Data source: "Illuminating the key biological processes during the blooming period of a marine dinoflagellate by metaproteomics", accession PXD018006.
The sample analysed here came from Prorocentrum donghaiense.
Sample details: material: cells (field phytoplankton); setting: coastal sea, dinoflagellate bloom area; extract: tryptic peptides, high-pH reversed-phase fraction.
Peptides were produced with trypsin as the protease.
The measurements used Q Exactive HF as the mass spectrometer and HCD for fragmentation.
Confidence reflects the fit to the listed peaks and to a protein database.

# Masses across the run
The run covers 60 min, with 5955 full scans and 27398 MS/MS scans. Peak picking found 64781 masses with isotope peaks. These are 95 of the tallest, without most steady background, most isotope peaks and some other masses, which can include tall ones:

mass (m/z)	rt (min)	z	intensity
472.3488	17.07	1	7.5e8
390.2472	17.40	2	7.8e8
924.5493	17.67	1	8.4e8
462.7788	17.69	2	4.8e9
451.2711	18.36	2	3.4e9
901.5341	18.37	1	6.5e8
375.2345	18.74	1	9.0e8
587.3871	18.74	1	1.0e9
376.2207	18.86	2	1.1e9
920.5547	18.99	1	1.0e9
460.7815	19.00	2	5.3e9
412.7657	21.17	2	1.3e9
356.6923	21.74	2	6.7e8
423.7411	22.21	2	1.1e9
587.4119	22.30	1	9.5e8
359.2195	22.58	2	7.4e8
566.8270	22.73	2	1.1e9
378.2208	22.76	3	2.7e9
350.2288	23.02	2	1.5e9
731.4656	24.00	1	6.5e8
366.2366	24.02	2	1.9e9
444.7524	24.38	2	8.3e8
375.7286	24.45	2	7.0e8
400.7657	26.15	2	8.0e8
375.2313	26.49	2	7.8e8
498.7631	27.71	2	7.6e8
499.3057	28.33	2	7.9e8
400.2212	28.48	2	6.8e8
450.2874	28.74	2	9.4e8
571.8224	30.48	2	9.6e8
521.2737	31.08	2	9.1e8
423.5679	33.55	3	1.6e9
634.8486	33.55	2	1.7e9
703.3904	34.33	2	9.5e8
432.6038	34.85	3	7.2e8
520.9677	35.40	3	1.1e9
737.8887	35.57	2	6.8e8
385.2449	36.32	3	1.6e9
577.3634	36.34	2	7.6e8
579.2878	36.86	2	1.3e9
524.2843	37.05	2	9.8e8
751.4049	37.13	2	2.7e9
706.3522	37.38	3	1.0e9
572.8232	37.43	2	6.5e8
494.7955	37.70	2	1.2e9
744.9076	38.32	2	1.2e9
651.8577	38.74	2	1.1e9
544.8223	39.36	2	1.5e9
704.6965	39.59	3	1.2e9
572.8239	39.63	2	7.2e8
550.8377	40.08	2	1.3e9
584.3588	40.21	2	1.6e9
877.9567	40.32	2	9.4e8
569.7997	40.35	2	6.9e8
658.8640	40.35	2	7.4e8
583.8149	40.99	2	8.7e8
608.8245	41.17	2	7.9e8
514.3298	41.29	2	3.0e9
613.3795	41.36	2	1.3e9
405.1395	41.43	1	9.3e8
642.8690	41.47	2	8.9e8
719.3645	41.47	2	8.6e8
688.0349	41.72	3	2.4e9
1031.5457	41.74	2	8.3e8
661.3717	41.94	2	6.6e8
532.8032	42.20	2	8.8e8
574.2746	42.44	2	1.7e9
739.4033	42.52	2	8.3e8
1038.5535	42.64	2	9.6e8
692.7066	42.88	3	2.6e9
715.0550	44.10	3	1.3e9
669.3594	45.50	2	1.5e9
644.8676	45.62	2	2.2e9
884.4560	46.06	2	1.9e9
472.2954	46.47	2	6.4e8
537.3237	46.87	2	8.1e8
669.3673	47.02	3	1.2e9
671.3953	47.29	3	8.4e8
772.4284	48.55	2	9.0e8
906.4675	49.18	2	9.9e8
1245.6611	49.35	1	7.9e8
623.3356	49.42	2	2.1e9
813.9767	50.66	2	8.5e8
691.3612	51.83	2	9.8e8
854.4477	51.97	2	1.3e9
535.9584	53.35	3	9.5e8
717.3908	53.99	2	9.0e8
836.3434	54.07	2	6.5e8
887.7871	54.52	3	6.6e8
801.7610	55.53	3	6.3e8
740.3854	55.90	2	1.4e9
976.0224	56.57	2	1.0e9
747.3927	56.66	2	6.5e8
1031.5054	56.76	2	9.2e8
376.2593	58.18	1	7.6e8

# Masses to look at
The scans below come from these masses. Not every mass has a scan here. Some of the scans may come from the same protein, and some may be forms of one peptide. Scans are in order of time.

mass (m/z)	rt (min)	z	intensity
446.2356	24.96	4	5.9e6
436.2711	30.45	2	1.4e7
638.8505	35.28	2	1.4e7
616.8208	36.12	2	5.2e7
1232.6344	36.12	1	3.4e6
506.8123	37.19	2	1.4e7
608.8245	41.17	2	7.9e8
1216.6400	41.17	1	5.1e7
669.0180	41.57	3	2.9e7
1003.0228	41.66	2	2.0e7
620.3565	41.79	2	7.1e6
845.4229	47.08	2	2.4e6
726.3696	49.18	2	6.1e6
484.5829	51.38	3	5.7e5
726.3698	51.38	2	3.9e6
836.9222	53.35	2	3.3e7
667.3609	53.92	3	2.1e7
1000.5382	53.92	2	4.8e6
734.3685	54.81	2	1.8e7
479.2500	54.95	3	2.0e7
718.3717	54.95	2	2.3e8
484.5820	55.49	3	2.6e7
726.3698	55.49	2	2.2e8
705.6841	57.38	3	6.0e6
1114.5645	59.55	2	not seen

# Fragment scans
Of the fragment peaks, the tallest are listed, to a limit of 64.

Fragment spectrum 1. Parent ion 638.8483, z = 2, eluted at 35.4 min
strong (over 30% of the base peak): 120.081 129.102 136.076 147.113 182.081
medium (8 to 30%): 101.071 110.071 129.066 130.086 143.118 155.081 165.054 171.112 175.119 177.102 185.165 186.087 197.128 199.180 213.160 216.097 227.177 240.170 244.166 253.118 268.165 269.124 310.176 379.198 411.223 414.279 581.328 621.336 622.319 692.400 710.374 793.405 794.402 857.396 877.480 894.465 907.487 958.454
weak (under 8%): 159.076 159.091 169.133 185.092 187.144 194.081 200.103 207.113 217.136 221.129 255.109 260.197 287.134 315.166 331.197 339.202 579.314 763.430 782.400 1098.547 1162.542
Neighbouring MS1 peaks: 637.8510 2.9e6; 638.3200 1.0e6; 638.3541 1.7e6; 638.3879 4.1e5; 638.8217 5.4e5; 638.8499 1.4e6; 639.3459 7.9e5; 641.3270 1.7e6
ID: AGGTINALTFSPK [99%]
Protein: Guanine nucleotide-binding protein subunit beta-like protein (PCOR1329_LOCUS7488, A0ABN9Q397, Prorocentrum cordatum)
Peak identities: {"147.113": "y1", "244.166": "y2", "331.197": "y3", "579.314": "y5", "692.400": "y6", "763.430": "y7", "877.480": "y8", "129.066": "b2", "186.087": "b3", "287.134": "b4", "129.102": "y1-H2O", "130.086": "y1-NH3", "269.124": "b4-H2O", "782.400": "b9-NH3", "101.071": "a2", "216.097": "internal GGT", "120.081": "Imm-F"}

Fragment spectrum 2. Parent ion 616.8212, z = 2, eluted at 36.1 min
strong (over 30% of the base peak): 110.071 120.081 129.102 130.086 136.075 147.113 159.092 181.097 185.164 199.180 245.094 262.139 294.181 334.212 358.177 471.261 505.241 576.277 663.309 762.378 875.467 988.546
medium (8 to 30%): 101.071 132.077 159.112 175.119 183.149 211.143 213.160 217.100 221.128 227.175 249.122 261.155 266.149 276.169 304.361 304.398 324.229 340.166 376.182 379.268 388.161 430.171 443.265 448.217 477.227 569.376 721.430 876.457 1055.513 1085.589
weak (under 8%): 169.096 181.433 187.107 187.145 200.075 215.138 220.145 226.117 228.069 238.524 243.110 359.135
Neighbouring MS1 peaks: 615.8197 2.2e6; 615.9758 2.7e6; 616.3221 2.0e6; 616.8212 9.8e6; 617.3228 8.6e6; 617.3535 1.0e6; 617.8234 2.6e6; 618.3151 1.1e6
ID: M(+15.99)PLIVSAGWDK [99%]
Protein: Guanine nucleotide-binding protein subunit beta-like protein (PCOR1329_LOCUS7488, A0ABN9Q397, Prorocentrum cordatum)
Peak identities: {"147.113": "y1", "262.139": "y2", "448.217": "y3", "505.241": "y4", "576.277": "y5", "663.309": "y6", "762.378": "y7", "875.467": "y8", "988.546": "y9", "1085.589": "y10", "245.094": "b2", "358.177": "b3", "471.261": "b4", "129.102": "y1-H2O", "130.086": "y1-NH3", "181.097": "b2-CH4SO", "294.181": "b3-CH4SO", "340.166": "b3-H2O", "217.100": "a2", "443.265": "a4", "159.112": "internal VS-CO", "169.096": "internal VS-H2O", "183.149": "internal PL-CO", "185.164": "internal IV-CO", "187.107": "internal VS", "199.180": "internal LI-CO", "211.143": "internal PL", "213.160": "internal IV", "227.175": "internal LI", "324.229": "internal PLI", "359.135": "internal GWD", "430.171": "internal AGWD", "159.092": "Imm-W"}

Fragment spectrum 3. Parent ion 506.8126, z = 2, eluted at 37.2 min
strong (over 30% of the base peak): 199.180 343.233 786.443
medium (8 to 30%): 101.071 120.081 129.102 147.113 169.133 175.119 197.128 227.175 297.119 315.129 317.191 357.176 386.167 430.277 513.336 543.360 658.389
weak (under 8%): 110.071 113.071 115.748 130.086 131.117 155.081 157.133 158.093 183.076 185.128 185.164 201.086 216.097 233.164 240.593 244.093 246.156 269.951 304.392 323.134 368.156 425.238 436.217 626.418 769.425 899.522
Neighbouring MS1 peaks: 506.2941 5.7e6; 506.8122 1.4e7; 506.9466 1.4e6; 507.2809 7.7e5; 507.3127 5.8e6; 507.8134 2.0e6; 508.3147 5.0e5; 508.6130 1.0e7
ID: LIQDILAAR [99%]
Protein: Anticodon-binding domain-containing protein (PCOR1329_LOCUS39109, A0ABN9TI24, Prorocentrum cordatum)
Peak identities: {"175.119": "y1", "246.156": "y2", "317.191": "y3", "430.277": "y4", "543.360": "y5", "658.389": "y6", "786.443": "y7", "899.522": "y8", "227.175": "b2", "158.093": "y1-NH3", "769.425": "y7-NH3", "199.180": "a2", "157.133": "internal LA-CO", "185.128": "internal LA", "216.097": "internal QD-CO", "244.093": "internal QD", "357.176": "internal IQD", "101.071": "Imm-Q"}

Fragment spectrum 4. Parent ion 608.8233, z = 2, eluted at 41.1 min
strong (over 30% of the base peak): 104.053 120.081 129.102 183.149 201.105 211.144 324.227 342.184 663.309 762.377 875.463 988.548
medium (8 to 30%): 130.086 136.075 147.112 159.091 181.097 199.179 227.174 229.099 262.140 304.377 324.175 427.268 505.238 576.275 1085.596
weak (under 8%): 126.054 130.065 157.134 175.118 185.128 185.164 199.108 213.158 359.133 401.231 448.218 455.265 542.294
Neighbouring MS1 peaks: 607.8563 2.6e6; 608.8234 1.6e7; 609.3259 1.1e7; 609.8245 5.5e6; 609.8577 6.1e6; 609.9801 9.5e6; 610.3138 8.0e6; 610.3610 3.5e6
Relative to scan 2, the neutral mass is about 16.00 Da lighter. The peaks in common include scan 2's y3, y4, y5, y6, y7, y8, y9 and y10. Moved by the same mass: scan 2's b2 to 229.099, b3 to 342.184, b4 to 455.265.
ID: MPLIVSAGWDK [99%]
Protein: Guanine nucleotide-binding protein subunit beta-like protein (PCOR1329_LOCUS7488, A0ABN9Q397, Prorocentrum cordatum)
Peak identities: {"147.112": "y1", "262.140": "y2", "448.218": "y3", "505.238": "y4", "576.275": "y5", "663.309": "y6", "762.377": "y7", "875.463": "y8", "988.548": "y9", "1085.596": "y10", "229.099": "b2", "342.184": "b3", "455.265": "b4", "129.102": "y1-H2O", "130.086": "y1-NH3", "324.175": "b3-H2O", "201.105": "a2", "183.149": "internal PL-CO", "185.164": "internal IV-CO", "199.179": "internal LI-CO", "211.144": "internal PL", "213.158": "internal IV", "227.174": "internal LI", "324.227": "internal PLI", "359.133": "internal GWD", "104.053": "Imm-M", "159.091": "Imm-W"}

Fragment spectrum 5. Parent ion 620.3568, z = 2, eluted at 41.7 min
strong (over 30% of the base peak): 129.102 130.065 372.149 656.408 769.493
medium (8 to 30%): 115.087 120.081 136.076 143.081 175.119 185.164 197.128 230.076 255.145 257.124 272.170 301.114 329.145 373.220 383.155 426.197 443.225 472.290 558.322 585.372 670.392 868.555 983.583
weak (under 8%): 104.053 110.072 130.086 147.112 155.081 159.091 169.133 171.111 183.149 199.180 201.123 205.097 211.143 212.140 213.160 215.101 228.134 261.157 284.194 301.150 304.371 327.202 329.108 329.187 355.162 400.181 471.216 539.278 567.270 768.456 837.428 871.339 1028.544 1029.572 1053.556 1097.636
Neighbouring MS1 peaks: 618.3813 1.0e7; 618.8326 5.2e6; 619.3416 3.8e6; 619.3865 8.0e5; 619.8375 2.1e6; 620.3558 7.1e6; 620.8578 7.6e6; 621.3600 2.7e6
ID: AANDVLALVTPR [99%]
Protein: C3H1-type domain-containing protein (PCOR1329_LOCUS52691, A0ABN9UYG3, Prorocentrum cordatum)
Peak identities: {"175.119": "y1", "272.170": "y2", "373.220": "y3", "472.290": "y4", "585.372": "y5", "656.408": "y6", "769.493": "y7", "868.555": "y8", "983.583": "y9", "1097.636": "y10", "143.081": "b2", "257.124": "b3", "372.149": "b4", "471.216": "b5", "255.145": "y2-NH3", "567.270": "b6-NH3", "115.087": "a2", "443.225": "a5", "185.164": "internal VL-CO", "201.123": "internal VT", "213.160": "internal VL", "215.101": "internal DV", "230.076": "internal ND", "284.194": "internal VLA", "301.114": "internal AND", "329.145": "internal NDV", "400.181": "internal ANDV"}

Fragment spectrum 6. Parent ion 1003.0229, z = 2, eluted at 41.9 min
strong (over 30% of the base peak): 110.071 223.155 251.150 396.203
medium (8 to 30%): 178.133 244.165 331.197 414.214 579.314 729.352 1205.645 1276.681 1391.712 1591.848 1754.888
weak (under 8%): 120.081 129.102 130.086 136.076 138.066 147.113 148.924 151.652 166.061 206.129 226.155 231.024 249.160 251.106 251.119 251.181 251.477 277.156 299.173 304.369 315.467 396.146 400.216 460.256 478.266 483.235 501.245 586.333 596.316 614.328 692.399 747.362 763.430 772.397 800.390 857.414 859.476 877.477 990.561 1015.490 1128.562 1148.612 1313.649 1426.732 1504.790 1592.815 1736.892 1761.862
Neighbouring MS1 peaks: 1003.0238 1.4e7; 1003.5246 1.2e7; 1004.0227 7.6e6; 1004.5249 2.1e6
Relative to scan 1, this peptide measures about 728.35 Da heavier. The peaks in common include that scan's y1, y2, y3, y5, y6, y7 and y8. Moved by the same mass: that scan's b2 to 857.414 (b8 here), b4 to 1015.490 (b10 here).
ID: HLYSLDAGGTINALTFSPK [99%]
Protein: Guanine nucleotide-binding protein subunit beta-like protein (PCOR1329_LOCUS7488, A0ABN9Q397, Prorocentrum cordatum)
Peak identities: {"147.113": "y1", "244.165": "y2", "331.197": "y3", "478.266": "y4", "579.314": "y5", "692.399": "y6", "763.430": "y7", "877.477": "y8", "990.561": "y9", "1148.612": "y11", "1205.645": "y12", "1276.681": "y13", "1391.712": "y14", "1504.790": "y15", "1591.848": "y16", "1754.888": "y17", "251.150": "b2", "414.214": "b3", "501.245": "b4", "614.328": "b5", "729.352": "b6", "800.390": "b7", "857.414": "b8", "1015.490": "b10", "1128.562": "b11", "1313.649": "b13", "1426.732": "b14", "1761.862": "b17", "129.102": "y1-H2O", "130.086": "y1-NH3", "226.155": "y2-H2O", "460.256": "y4-H2O", "859.476": "y8-H2O", "1736.892": "y17-H2O", "396.203": "b3-H2O", "483.235": "b4-H2O", "596.316": "b5-H2O", "223.155": "a2", "586.333": "a5", "772.397": "a7", "249.160": "internal LY-CO", "277.156": "internal LY", "299.173": "internal INA", "400.216": "internal TINA", "110.071": "Imm-H", "120.081": "Imm-F", "136.076": "Imm-Y"}

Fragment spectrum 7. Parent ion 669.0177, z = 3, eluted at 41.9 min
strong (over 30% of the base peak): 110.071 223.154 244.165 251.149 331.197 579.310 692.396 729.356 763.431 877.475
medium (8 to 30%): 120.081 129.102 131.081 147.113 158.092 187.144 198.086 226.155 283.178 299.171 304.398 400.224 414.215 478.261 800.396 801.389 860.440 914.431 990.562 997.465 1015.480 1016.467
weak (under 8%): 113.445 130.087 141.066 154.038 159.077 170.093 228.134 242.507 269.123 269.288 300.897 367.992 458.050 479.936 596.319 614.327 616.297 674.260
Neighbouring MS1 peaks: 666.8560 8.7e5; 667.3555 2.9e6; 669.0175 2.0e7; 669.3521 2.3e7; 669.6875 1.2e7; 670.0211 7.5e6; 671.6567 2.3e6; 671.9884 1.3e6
The same neutral mass as scan 6, at another charge and at about the same time. Shared peaks include scan 6's y2, y3, y4, y5, y6, y7, y8 and y9.
ID: HLYSLDAGGTINALTFSPK [99%]
Protein: Guanine nucleotide-binding protein subunit beta-like protein (PCOR1329_LOCUS7488, A0ABN9Q397, Prorocentrum cordatum)
Peak identities: {"147.113": "y1", "244.165": "y2", "331.197": "y3", "478.261": "y4", "579.310": "y5", "692.396": "y6", "763.431": "y7", "877.475": "y8", "990.562": "y9", "251.149": "b2", "414.215": "b3", "614.327": "b5", "729.356": "b6", "800.396": "b7", "914.431": "b9", "1015.480": "b10", "129.102": "y1-H2O", "130.087": "y1-NH3", "226.155": "y2-H2O", "860.440": "y8-NH3", "596.319": "b5-H2O", "997.465": "b10-H2O", "223.154": "a2", "131.081": "internal GT-CO", "141.066": "internal GT-H2O", "159.077": "internal GT", "228.134": "internal IN", "299.171": "internal INA", "110.071": "Imm-H", "120.081": "Imm-F"}

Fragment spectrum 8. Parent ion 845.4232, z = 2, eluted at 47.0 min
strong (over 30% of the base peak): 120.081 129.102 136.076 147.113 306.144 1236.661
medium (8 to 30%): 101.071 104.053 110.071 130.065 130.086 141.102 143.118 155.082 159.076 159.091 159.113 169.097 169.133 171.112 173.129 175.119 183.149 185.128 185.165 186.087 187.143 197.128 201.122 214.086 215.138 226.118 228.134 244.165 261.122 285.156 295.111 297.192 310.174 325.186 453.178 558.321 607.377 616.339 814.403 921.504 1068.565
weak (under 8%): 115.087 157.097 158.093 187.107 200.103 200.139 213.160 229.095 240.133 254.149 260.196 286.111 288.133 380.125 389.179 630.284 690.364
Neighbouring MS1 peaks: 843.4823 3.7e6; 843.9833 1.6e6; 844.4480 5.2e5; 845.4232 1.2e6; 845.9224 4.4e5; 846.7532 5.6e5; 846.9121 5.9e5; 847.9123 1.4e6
ID: TGFM(+15.99)PAFAQDLALYK with an M+1 precursor [99%]
Protein: GS catalytic domain-containing protein (PCOR1329_LOCUS10156, A0ABN9QA86, Prorocentrum cordatum)
Peak identities: {"147.113": "y1", "310.174": "y2", "607.377": "y5", "921.504": "y8", "1068.565": "y9", "1236.661": "y11", "159.076": "b2", "306.144": "b3", "453.178": "b4", "129.102": "y1-H2O", "130.086": "y1-NH3", "288.133": "b3-H2O", "389.179": "b4-CH4SO", "141.102": "internal PA-CO", "169.097": "internal PA", "185.128": "internal LA", "200.103": "internal AQ", "295.111": "internal FM(+15.99)", "630.284": "internal PAFAQD", "101.071": "Imm-Q", "104.053": "Imm-M", "120.081": "Imm-F", "136.076": "Imm-Y"}

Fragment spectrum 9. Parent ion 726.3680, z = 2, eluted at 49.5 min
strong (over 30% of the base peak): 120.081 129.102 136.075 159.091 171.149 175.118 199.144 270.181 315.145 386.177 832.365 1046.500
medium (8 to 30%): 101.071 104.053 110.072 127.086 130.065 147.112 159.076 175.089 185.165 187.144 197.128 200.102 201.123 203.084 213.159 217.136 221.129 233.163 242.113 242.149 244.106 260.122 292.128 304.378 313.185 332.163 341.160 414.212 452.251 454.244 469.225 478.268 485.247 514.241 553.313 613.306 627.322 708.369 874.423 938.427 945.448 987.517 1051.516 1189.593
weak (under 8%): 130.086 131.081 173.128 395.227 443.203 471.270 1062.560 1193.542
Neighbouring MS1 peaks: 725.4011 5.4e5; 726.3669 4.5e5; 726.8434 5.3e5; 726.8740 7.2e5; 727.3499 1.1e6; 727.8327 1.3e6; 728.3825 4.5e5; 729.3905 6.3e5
ID: VVAMIDDMVAM(+15.99)LK [95%]
Protein: Uncharacterized protein (PCOR1329_LOCUS63165, A0ABN9W5L5, Prorocentrum cordatum)
Peak identities: {"147.112": "y1", "478.268": "y4", "708.369": "y6", "938.427": "y8", "1051.516": "y9", "199.144": "b2", "270.181": "b3", "129.102": "y1-H2O", "130.086": "y1-NH3", "987.517": "y9-CH4SO", "1189.593": "y11-CH4SO", "171.149": "a2", "332.163": "internal AM(+15.99)L", "104.053": "Imm-M"}

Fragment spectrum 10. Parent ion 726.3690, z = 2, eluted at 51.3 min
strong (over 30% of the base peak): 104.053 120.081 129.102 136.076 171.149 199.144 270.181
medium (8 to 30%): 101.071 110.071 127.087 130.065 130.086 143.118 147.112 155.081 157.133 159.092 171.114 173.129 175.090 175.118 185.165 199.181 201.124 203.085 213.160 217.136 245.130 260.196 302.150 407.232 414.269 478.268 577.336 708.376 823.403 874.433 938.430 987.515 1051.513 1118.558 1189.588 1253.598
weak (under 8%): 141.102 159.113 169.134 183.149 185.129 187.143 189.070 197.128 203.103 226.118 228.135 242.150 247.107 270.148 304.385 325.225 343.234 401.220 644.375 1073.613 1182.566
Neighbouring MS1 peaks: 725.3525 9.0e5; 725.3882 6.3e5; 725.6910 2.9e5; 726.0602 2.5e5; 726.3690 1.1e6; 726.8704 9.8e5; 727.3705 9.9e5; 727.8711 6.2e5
The same precursor as scan 9, but 2 min later. Shared peaks include scan 9's b2, b3, y1, y4, y6, y8 and y9.
ID: VVAMIDDMVAM(+15.99)LK [99%]
Protein: Uncharacterized protein (PCOR1329_LOCUS63165, A0ABN9W5L5, Prorocentrum cordatum)
Peak identities: {"147.112": "y1", "260.196": "y2", "407.232": "y3", "478.268": "y4", "577.336": "y5", "708.376": "y6", "823.403": "y7", "938.430": "y8", "1051.513": "y9", "1253.598": "y11", "199.144": "b2", "270.181": "b3", "401.220": "b4", "129.102": "y1-H2O", "130.086": "y1-NH3", "343.234": "y3-CH4SO", "414.269": "y4-CH4SO", "644.375": "y6-CH4SO", "874.433": "y8-CH4SO", "987.515": "y9-CH4SO", "1118.558": "y10-CH4SO", "1189.588": "y11-CH4SO", "171.149": "a2", "143.118": "internal VA-CO", "171.114": "internal VA", "175.090": "internal AM-CO", "203.085": "internal AM", "217.136": "internal MI-CO", "245.130": "internal MI", "302.150": "internal VAM", "104.053": "Imm-M"}

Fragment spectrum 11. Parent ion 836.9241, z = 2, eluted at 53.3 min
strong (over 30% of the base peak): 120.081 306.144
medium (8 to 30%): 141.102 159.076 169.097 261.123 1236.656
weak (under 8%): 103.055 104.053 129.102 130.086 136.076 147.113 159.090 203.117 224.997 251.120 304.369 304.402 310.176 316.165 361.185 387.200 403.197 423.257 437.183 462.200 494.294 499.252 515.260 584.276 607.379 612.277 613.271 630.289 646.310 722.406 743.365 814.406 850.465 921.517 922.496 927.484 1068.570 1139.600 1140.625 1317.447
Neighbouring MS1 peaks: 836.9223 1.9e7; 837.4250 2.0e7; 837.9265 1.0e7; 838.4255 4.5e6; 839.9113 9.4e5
ID: TGFMPAFAQDLALYK [99%]
Protein: GS catalytic domain-containing protein (PCOR1329_LOCUS10156, A0ABN9QA86, Prorocentrum cordatum)
Peak identities: {"147.113": "y1", "310.176": "y2", "423.257": "y3", "494.294": "y4", "607.379": "y5", "722.406": "y6", "850.465": "y7", "1068.570": "y9", "1139.600": "y10", "1236.656": "y11", "159.076": "b2", "306.144": "b3", "437.183": "b4", "129.102": "y1-H2O", "130.086": "y1-NH3", "141.102": "internal PA-CO", "169.097": "internal PA", "316.165": "internal PAF", "387.200": "internal PAFA", "462.200": "internal FAQD", "515.260": "internal PAFAQ", "630.289": "internal PAFAQD", "104.053": "Imm-M", "120.081": "Imm-F", "136.076": "Imm-Y"}

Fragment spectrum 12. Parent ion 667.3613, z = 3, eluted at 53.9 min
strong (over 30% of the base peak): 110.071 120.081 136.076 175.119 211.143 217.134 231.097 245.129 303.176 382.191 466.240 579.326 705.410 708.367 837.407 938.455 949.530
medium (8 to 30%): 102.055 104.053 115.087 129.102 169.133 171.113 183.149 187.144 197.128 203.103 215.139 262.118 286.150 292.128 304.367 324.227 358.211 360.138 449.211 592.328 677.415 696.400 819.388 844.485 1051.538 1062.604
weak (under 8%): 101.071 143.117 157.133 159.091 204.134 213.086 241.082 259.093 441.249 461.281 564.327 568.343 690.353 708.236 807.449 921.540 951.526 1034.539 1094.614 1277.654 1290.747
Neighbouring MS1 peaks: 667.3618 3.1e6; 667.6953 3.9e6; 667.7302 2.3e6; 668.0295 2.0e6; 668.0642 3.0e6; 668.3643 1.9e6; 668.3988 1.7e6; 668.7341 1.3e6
ID: LMHPLLPFLTEELYQR [99%]
Protein: valine--tRNA ligase (PCOR1329_LOCUS55337, A0ABN9V7H4, Prorocentrum cordatum)
Peak identities: {"175.119": "y1", "303.176": "y2", "466.240": "y3", "579.326": "y4", "708.367": "y5", "837.407": "y6", "938.455": "y7", "1051.538": "y8", "245.129": "b2", "382.191": "b3", "592.328": "b5", "705.410": "b6", "949.530": "b8", "1062.604": "b9", "286.150": "y2-NH3", "449.211": "y3-NH3", "690.353": "y5-H2O", "1277.654": "y10-H2O", "217.134": "a2", "564.327": "a5", "677.415": "a6", "921.540": "a8", "183.149": "internal PL-CO", "187.144": "internal LT-CO", "197.128": "internal LT-H2O", "203.103": "internal TE-CO", "211.143": "internal PL", "213.086": "internal TE-H2O", "215.139": "internal LT", "231.097": "internal TE", "241.082": "internal EE-H2O", "259.093": "internal EE", "292.128": "internal YQ", "324.227": "internal PLL", "358.211": "internal LPF", "360.138": "internal TEE", "101.071": "Imm-Q", "102.055": "Imm-E", "104.053": "Imm-M", "110.071": "Imm-H", "120.081": "Imm-F", "136.076": "Imm-Y"}

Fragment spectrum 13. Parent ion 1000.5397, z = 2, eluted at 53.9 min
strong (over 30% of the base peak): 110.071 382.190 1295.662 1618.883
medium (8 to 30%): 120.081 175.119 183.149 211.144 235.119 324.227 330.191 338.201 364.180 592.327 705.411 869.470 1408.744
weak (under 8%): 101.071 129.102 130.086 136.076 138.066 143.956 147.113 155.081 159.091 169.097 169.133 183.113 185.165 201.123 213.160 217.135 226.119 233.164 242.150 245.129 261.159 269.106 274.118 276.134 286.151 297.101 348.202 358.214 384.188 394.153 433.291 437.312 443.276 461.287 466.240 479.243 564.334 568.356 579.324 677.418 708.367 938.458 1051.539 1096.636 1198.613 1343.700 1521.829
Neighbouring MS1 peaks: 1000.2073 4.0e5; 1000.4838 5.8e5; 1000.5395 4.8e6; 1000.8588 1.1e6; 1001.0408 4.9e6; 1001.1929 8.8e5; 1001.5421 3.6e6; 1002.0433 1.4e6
The same neutral mass as scan 12, in a different charge state and at about the same time. Shared peaks include scan 12's b5, b6, y1, y3, y4, y5, y7 and y8.
ID: LMHPLLPFLTEELYQR [99%]
Protein: valine--tRNA ligase (PCOR1329_LOCUS55337, A0ABN9V7H4, Prorocentrum cordatum)
Peak identities: {"175.119": "y1", "466.240": "y3", "579.324": "y4", "708.367": "y5", "938.458": "y7", "1051.539": "y8", "1198.613": "y9", "1295.662": "y10", "1408.744": "y11", "1521.829": "y12", "1618.883": "y13", "245.129": "b2", "382.190": "b3", "479.243": "b4", "592.327": "b5", "705.411": "b6", "286.151": "y2-NH3", "869.470": "y14-H2O++", "364.180": "b3-H2O", "217.135": "a2", "564.334": "a5", "677.418": "a6", "183.149": "internal PL-CO", "211.144": "internal PL", "233.164": "internal FL-CO", "235.119": "internal HP", "261.159": "internal FL", "269.106": "internal MH", "324.227": "internal PLL", "348.202": "internal HPL", "358.214": "internal LPF", "461.287": "internal HPLL", "101.071": "Imm-Q", "110.071": "Imm-H", "120.081": "Imm-F", "136.076": "Imm-Y"}

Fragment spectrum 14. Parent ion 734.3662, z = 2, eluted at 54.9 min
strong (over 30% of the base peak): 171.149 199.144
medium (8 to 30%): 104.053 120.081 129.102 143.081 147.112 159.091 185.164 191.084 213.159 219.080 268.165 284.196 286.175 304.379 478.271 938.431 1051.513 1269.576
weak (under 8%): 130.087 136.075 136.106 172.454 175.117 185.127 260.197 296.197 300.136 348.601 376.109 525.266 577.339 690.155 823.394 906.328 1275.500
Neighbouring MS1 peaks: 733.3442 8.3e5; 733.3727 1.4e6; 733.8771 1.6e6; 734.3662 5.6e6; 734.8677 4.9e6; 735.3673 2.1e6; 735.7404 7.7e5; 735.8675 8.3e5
Against scan 10, this peptide measures about 15.99 Da heavier. Recurring here: scan 10's b2, y1, y2, y4, y5, y7, y8 and y9. Shifted by that mass: that scan's y11 to 1269.576.
ID: VVAM(+15.99)IDDMVAM(+15.99)LK [98%]
Protein: Uncharacterized protein (PCOR1329_LOCUS63165, A0ABN9W5L5, Prorocentrum cordatum)
Peak identities: {"147.112": "y1", "260.197": "y2", "478.271": "y4", "577.339": "y5", "823.394": "y7", "938.431": "y8", "1051.513": "y9", "1269.576": "y11", "199.144": "b2", "129.102": "y1-H2O", "130.087": "y1-NH3", "171.149": "a2", "191.084": "internal AM(+15.99)-CO", "219.080": "internal AM(+15.99)", "104.053": "Imm-M"}

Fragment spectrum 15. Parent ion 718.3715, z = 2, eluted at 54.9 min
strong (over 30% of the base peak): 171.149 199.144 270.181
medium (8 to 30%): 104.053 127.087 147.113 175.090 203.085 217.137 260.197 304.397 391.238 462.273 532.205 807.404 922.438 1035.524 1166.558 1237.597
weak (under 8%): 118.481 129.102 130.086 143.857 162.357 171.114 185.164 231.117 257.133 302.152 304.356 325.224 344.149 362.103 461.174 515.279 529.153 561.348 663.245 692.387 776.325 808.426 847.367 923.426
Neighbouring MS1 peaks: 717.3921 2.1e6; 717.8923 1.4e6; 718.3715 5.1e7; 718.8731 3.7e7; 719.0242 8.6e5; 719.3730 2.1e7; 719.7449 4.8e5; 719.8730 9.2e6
Compared with scan 9, the neutral mass is about 15.99 Da lighter. Shared peaks include scan 9's b2, b3 and y1. Shifted by that mass: that scan's y4 to 462.273, y6 to 692.387, y8 to 922.438, y9 to 1035.524.
ID: VVAMIDDMVAMLK [99%]
Protein: Uncharacterized protein (PCOR1329_LOCUS63165, A0ABN9W5L5, Prorocentrum cordatum)
Peak identities: {"147.113": "y1", "260.197": "y2", "391.238": "y3", "462.273": "y4", "561.348": "y5", "692.387": "y6", "807.404": "y7", "922.438": "y8", "1035.524": "y9", "1166.558": "y10", "1237.597": "y11", "199.144": "b2", "270.181": "b3", "129.102": "y1-H2O", "130.086": "y1-NH3", "171.149": "a2", "171.114": "internal VA", "175.090": "internal AM-CO", "203.085": "internal AM", "231.117": "internal MV", "302.152": "internal VAM", "362.103": "internal DDM", "104.053": "Imm-M"}

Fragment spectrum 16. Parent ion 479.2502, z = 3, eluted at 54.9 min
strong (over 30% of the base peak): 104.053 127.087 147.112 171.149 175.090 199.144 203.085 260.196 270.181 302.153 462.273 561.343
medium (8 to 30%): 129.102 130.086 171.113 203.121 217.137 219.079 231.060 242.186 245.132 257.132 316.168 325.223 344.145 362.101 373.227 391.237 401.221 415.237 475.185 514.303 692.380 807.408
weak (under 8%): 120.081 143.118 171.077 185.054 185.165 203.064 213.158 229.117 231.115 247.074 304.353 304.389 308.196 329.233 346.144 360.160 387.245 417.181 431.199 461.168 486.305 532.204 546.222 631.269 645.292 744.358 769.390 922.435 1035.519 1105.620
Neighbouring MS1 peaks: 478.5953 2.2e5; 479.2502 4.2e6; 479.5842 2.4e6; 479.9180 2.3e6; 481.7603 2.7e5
The same neutral mass as scan 15, in a different charge state and at about the same time. The peaks in common include that scan's y2, y3, y4, y5, y6, y7, y8 and y9.
ID: VVAMIDDMVAMLK [99%]
Protein: Uncharacterized protein (PCOR1329_LOCUS63165, A0ABN9W5L5, Prorocentrum cordatum)
Peak identities: {"147.112": "y1", "260.196": "y2", "391.237": "y3", "462.273": "y4", "561.343": "y5", "692.380": "y6", "807.408": "y7", "922.435": "y8", "1035.519": "y9", "199.144": "b2", "270.181": "b3", "401.221": "b4", "514.303": "b5", "744.358": "b7", "129.102": "y1-H2O", "130.086": "y1-NH3", "373.227": "y3-H2O", "171.149": "a2", "242.186": "a3", "143.118": "internal VA-CO", "171.113": "internal VA", "175.090": "internal AM-CO", "203.064": "internal DD-CO", "203.085": "internal AM", "203.121": "internal MV-CO", "217.137": "internal MI-CO", "219.079": "internal DM-CO", "229.117": "internal ID", "231.060": "internal DD", "231.115": "internal MV", "245.132": "internal MI", "247.074": "internal DM", "302.153": "internal VAM", "316.168": "internal AMI", "344.145": "internal IDD", "346.144": "internal DMV", "360.160": "internal MID", "362.101": "internal DDM", "415.237": "internal VAMI", "417.181": "internal DMVA", "461.168": "internal DDMV", "475.185": "internal MIDD", "104.053": "Imm-M"}

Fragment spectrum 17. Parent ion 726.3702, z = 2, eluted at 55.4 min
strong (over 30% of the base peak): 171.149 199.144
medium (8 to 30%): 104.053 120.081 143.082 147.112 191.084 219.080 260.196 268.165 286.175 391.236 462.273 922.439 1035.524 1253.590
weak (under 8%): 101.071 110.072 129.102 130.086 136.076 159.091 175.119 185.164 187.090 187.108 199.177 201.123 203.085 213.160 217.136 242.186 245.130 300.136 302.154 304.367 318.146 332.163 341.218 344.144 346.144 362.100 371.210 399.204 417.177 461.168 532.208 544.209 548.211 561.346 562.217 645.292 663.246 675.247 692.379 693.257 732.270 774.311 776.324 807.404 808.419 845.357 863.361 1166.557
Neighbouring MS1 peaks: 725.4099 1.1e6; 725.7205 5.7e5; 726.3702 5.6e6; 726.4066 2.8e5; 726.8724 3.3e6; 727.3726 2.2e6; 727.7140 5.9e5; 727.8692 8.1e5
Same precursor as scan 10, but 4 min later. A modification may sit on another residue here, which would move the fragments between the two sites. Shared peaks include scan 10's b2, y1, y2 and y11.
ID: VVAM(+15.99)IDDMVAMLK [99%]
Protein: Uncharacterized protein (PCOR1329_LOCUS63165, A0ABN9W5L5, Prorocentrum cordatum)
Peak identities: {"147.112": "y1", "260.196": "y2", "391.236": "y3", "462.273": "y4", "561.346": "y5", "692.379": "y6", "807.404": "y7", "922.439": "y8", "1035.524": "y9", "1253.590": "y11", "199.144": "b2", "129.102": "y1-H2O", "130.086": "y1-NH3", "399.204": "b4-H2O", "171.149": "a2", "242.186": "a3", "191.084": "internal AM(+15.99)-CO", "203.085": "internal AM", "217.136": "internal ML-CO", "219.080": "internal AM(+15.99)", "245.130": "internal ML", "302.154": "internal MVA", "318.146": "internal VAM(+15.99)", "332.163": "internal AM(+15.99)I", "344.144": "internal IDD", "346.144": "internal DMV", "362.100": "internal DDM", "417.177": "internal DMVA", "461.168": "internal DDMV", "104.053": "Imm-M"}

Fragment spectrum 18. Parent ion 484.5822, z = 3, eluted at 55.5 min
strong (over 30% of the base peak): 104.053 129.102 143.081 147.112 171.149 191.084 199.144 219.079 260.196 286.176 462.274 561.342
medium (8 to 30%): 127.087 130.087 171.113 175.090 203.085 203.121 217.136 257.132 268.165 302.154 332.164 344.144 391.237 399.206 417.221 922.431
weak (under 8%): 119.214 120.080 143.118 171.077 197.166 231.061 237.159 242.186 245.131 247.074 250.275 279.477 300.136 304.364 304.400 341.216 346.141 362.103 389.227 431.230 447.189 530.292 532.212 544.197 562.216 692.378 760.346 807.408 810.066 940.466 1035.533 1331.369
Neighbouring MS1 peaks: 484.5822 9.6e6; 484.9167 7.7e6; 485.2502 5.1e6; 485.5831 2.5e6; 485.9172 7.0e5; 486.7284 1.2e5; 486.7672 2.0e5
The same neutral mass as scan 17, in a different charge state and at about the same time. Shared peaks include that scan's y1, y2, y3, y4, y5, y6, y7 and y8.
ID: VVAM(+15.99)IDDMVAMLK [99%]
Protein: Uncharacterized protein (PCOR1329_LOCUS63165, A0ABN9W5L5, Prorocentrum cordatum)
Peak identities: {"147.112": "y1", "260.196": "y2", "391.237": "y3", "462.274": "y4", "561.342": "y5", "692.378": "y6", "807.408": "y7", "922.431": "y8", "199.144": "b2", "760.346": "b7", "129.102": "y1-H2O", "130.087": "y1-NH3", "399.206": "b4-H2O", "171.149": "a2", "242.186": "a3", "143.118": "internal VA-CO", "171.113": "internal VA", "175.090": "internal AM-CO", "191.084": "internal AM(+15.99)-CO", "203.085": "internal AM", "217.136": "internal ML-CO", "219.079": "internal AM(+15.99)", "231.061": "internal DD", "245.131": "internal ML", "247.074": "internal DM", "302.154": "internal MVA", "332.164": "internal AM(+15.99)I", "344.144": "internal IDD", "346.141": "internal DMV", "362.103": "internal DDM", "431.230": "internal VAM(+15.99)I", "447.189": "internal AM(+15.99)ID", "104.053": "Imm-M"}

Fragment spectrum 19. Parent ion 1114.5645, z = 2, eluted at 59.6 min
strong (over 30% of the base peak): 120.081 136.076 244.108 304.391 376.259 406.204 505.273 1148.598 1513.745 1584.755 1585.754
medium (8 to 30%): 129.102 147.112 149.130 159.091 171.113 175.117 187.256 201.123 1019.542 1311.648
ID: GWVTSIATTYEQSSLVVSGSR [90%]
Protein: Guanine nucleotide-binding protein subunit beta-like protein (PCOR1329_LOCUS7488, A0ABN9Q397, Prorocentrum cordatum)
Peak identities: {"175.117": "y1", "406.204": "y4", "505.273": "y5", "1019.542": "y10", "1148.598": "y11", "1311.648": "y12", "1513.745": "y14", "244.108": "b2", "201.123": "internal VT", "136.076": "Imm-Y", "159.091": "Imm-W"}

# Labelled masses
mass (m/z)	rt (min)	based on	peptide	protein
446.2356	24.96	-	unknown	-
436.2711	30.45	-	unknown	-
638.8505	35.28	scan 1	AGGTINALTFSPK	Guanine nucleotide-binding protein subunit beta-like protein (A0ABN9Q397)
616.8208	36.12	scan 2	M(+15.99)PLIVSAGWDK	Guanine nucleotide-binding protein subunit beta-like protein (A0ABN9Q397)
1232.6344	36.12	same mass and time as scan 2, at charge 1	M(+15.99)PLIVSAGWDK	Guanine nucleotide-binding protein subunit beta-like protein (A0ABN9Q397)
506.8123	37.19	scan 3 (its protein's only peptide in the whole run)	LIQDILAAR	Anticodon-binding domain-containing protein (A0ABN9TI24) (rests on one peptide)
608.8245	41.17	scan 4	MPLIVSAGWDK	Guanine nucleotide-binding protein subunit beta-like protein (A0ABN9Q397)
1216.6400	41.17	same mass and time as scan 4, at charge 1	MPLIVSAGWDK	Guanine nucleotide-binding protein subunit beta-like protein (A0ABN9Q397)
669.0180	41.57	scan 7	HLYSLDAGGTINALTFSPK	Guanine nucleotide-binding protein subunit beta-like protein (A0ABN9Q397)
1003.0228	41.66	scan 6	HLYSLDAGGTINALTFSPK	Guanine nucleotide-binding protein subunit beta-like protein (A0ABN9Q397)
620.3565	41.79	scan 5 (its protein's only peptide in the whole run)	AANDVLALVTPR	C3H1-type domain-containing protein (A0ABN9UYG3) (rests on one peptide)
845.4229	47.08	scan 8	TGFM(+15.99)PAFAQDLALYK with an M+1 precursor	GS catalytic domain-containing protein (A0ABN9QA86)
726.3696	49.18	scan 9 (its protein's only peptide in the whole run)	VVAMIDDMVAM(+15.99)LK	Uncharacterized protein (A0ABN9W5L5) (rests on one peptide)
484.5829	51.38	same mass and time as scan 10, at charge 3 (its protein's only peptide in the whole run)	VVAMIDDMVAM(+15.99)LK	Uncharacterized protein (A0ABN9W5L5) (rests on one peptide)
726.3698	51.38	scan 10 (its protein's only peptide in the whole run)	VVAMIDDMVAM(+15.99)LK	Uncharacterized protein (A0ABN9W5L5) (rests on one peptide)
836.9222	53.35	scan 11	TGFMPAFAQDLALYK	GS catalytic domain-containing protein (A0ABN9QA86)
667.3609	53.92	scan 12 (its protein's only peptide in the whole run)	LMHPLLPFLTEELYQR	valine--tRNA ligase (A0ABN9V7H4) (rests on one peptide)
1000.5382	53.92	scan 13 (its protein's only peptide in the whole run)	LMHPLLPFLTEELYQR	valine--tRNA ligase (A0ABN9V7H4) (rests on one peptide)
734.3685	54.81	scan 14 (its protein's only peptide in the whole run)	VVAM(+15.99)IDDMVAM(+15.99)LK	Uncharacterized protein (A0ABN9W5L5) (rests on one peptide)
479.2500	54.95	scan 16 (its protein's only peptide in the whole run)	VVAMIDDMVAMLK	Uncharacterized protein (A0ABN9W5L5) (rests on one peptide)
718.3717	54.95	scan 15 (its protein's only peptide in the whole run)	VVAMIDDMVAMLK	Uncharacterized protein (A0ABN9W5L5) (rests on one peptide)
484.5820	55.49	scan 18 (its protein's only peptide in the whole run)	VVAM(+15.99)IDDMVAMLK	Uncharacterized protein (A0ABN9W5L5) (rests on one peptide)
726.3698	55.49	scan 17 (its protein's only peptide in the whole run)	VVAM(+15.99)IDDMVAMLK	Uncharacterized protein (A0ABN9W5L5) (rests on one peptide)
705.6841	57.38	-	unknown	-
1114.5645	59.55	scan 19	GWVTSIATTYEQSSLVVSGSR	Guanine nucleotide-binding protein subunit beta-like protein (A0ABN9Q397)

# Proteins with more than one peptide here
- Scans 1, 2, 4, 6, 7 and 19: 4 peptides of Guanine nucleotide-binding protein subunit beta-like protein (PCOR1329_LOCUS7488, A0ABN9Q397, Prorocentrum cordatum). These scans cover residues 43-63, 189-199 and 253-271 of its 339 residues.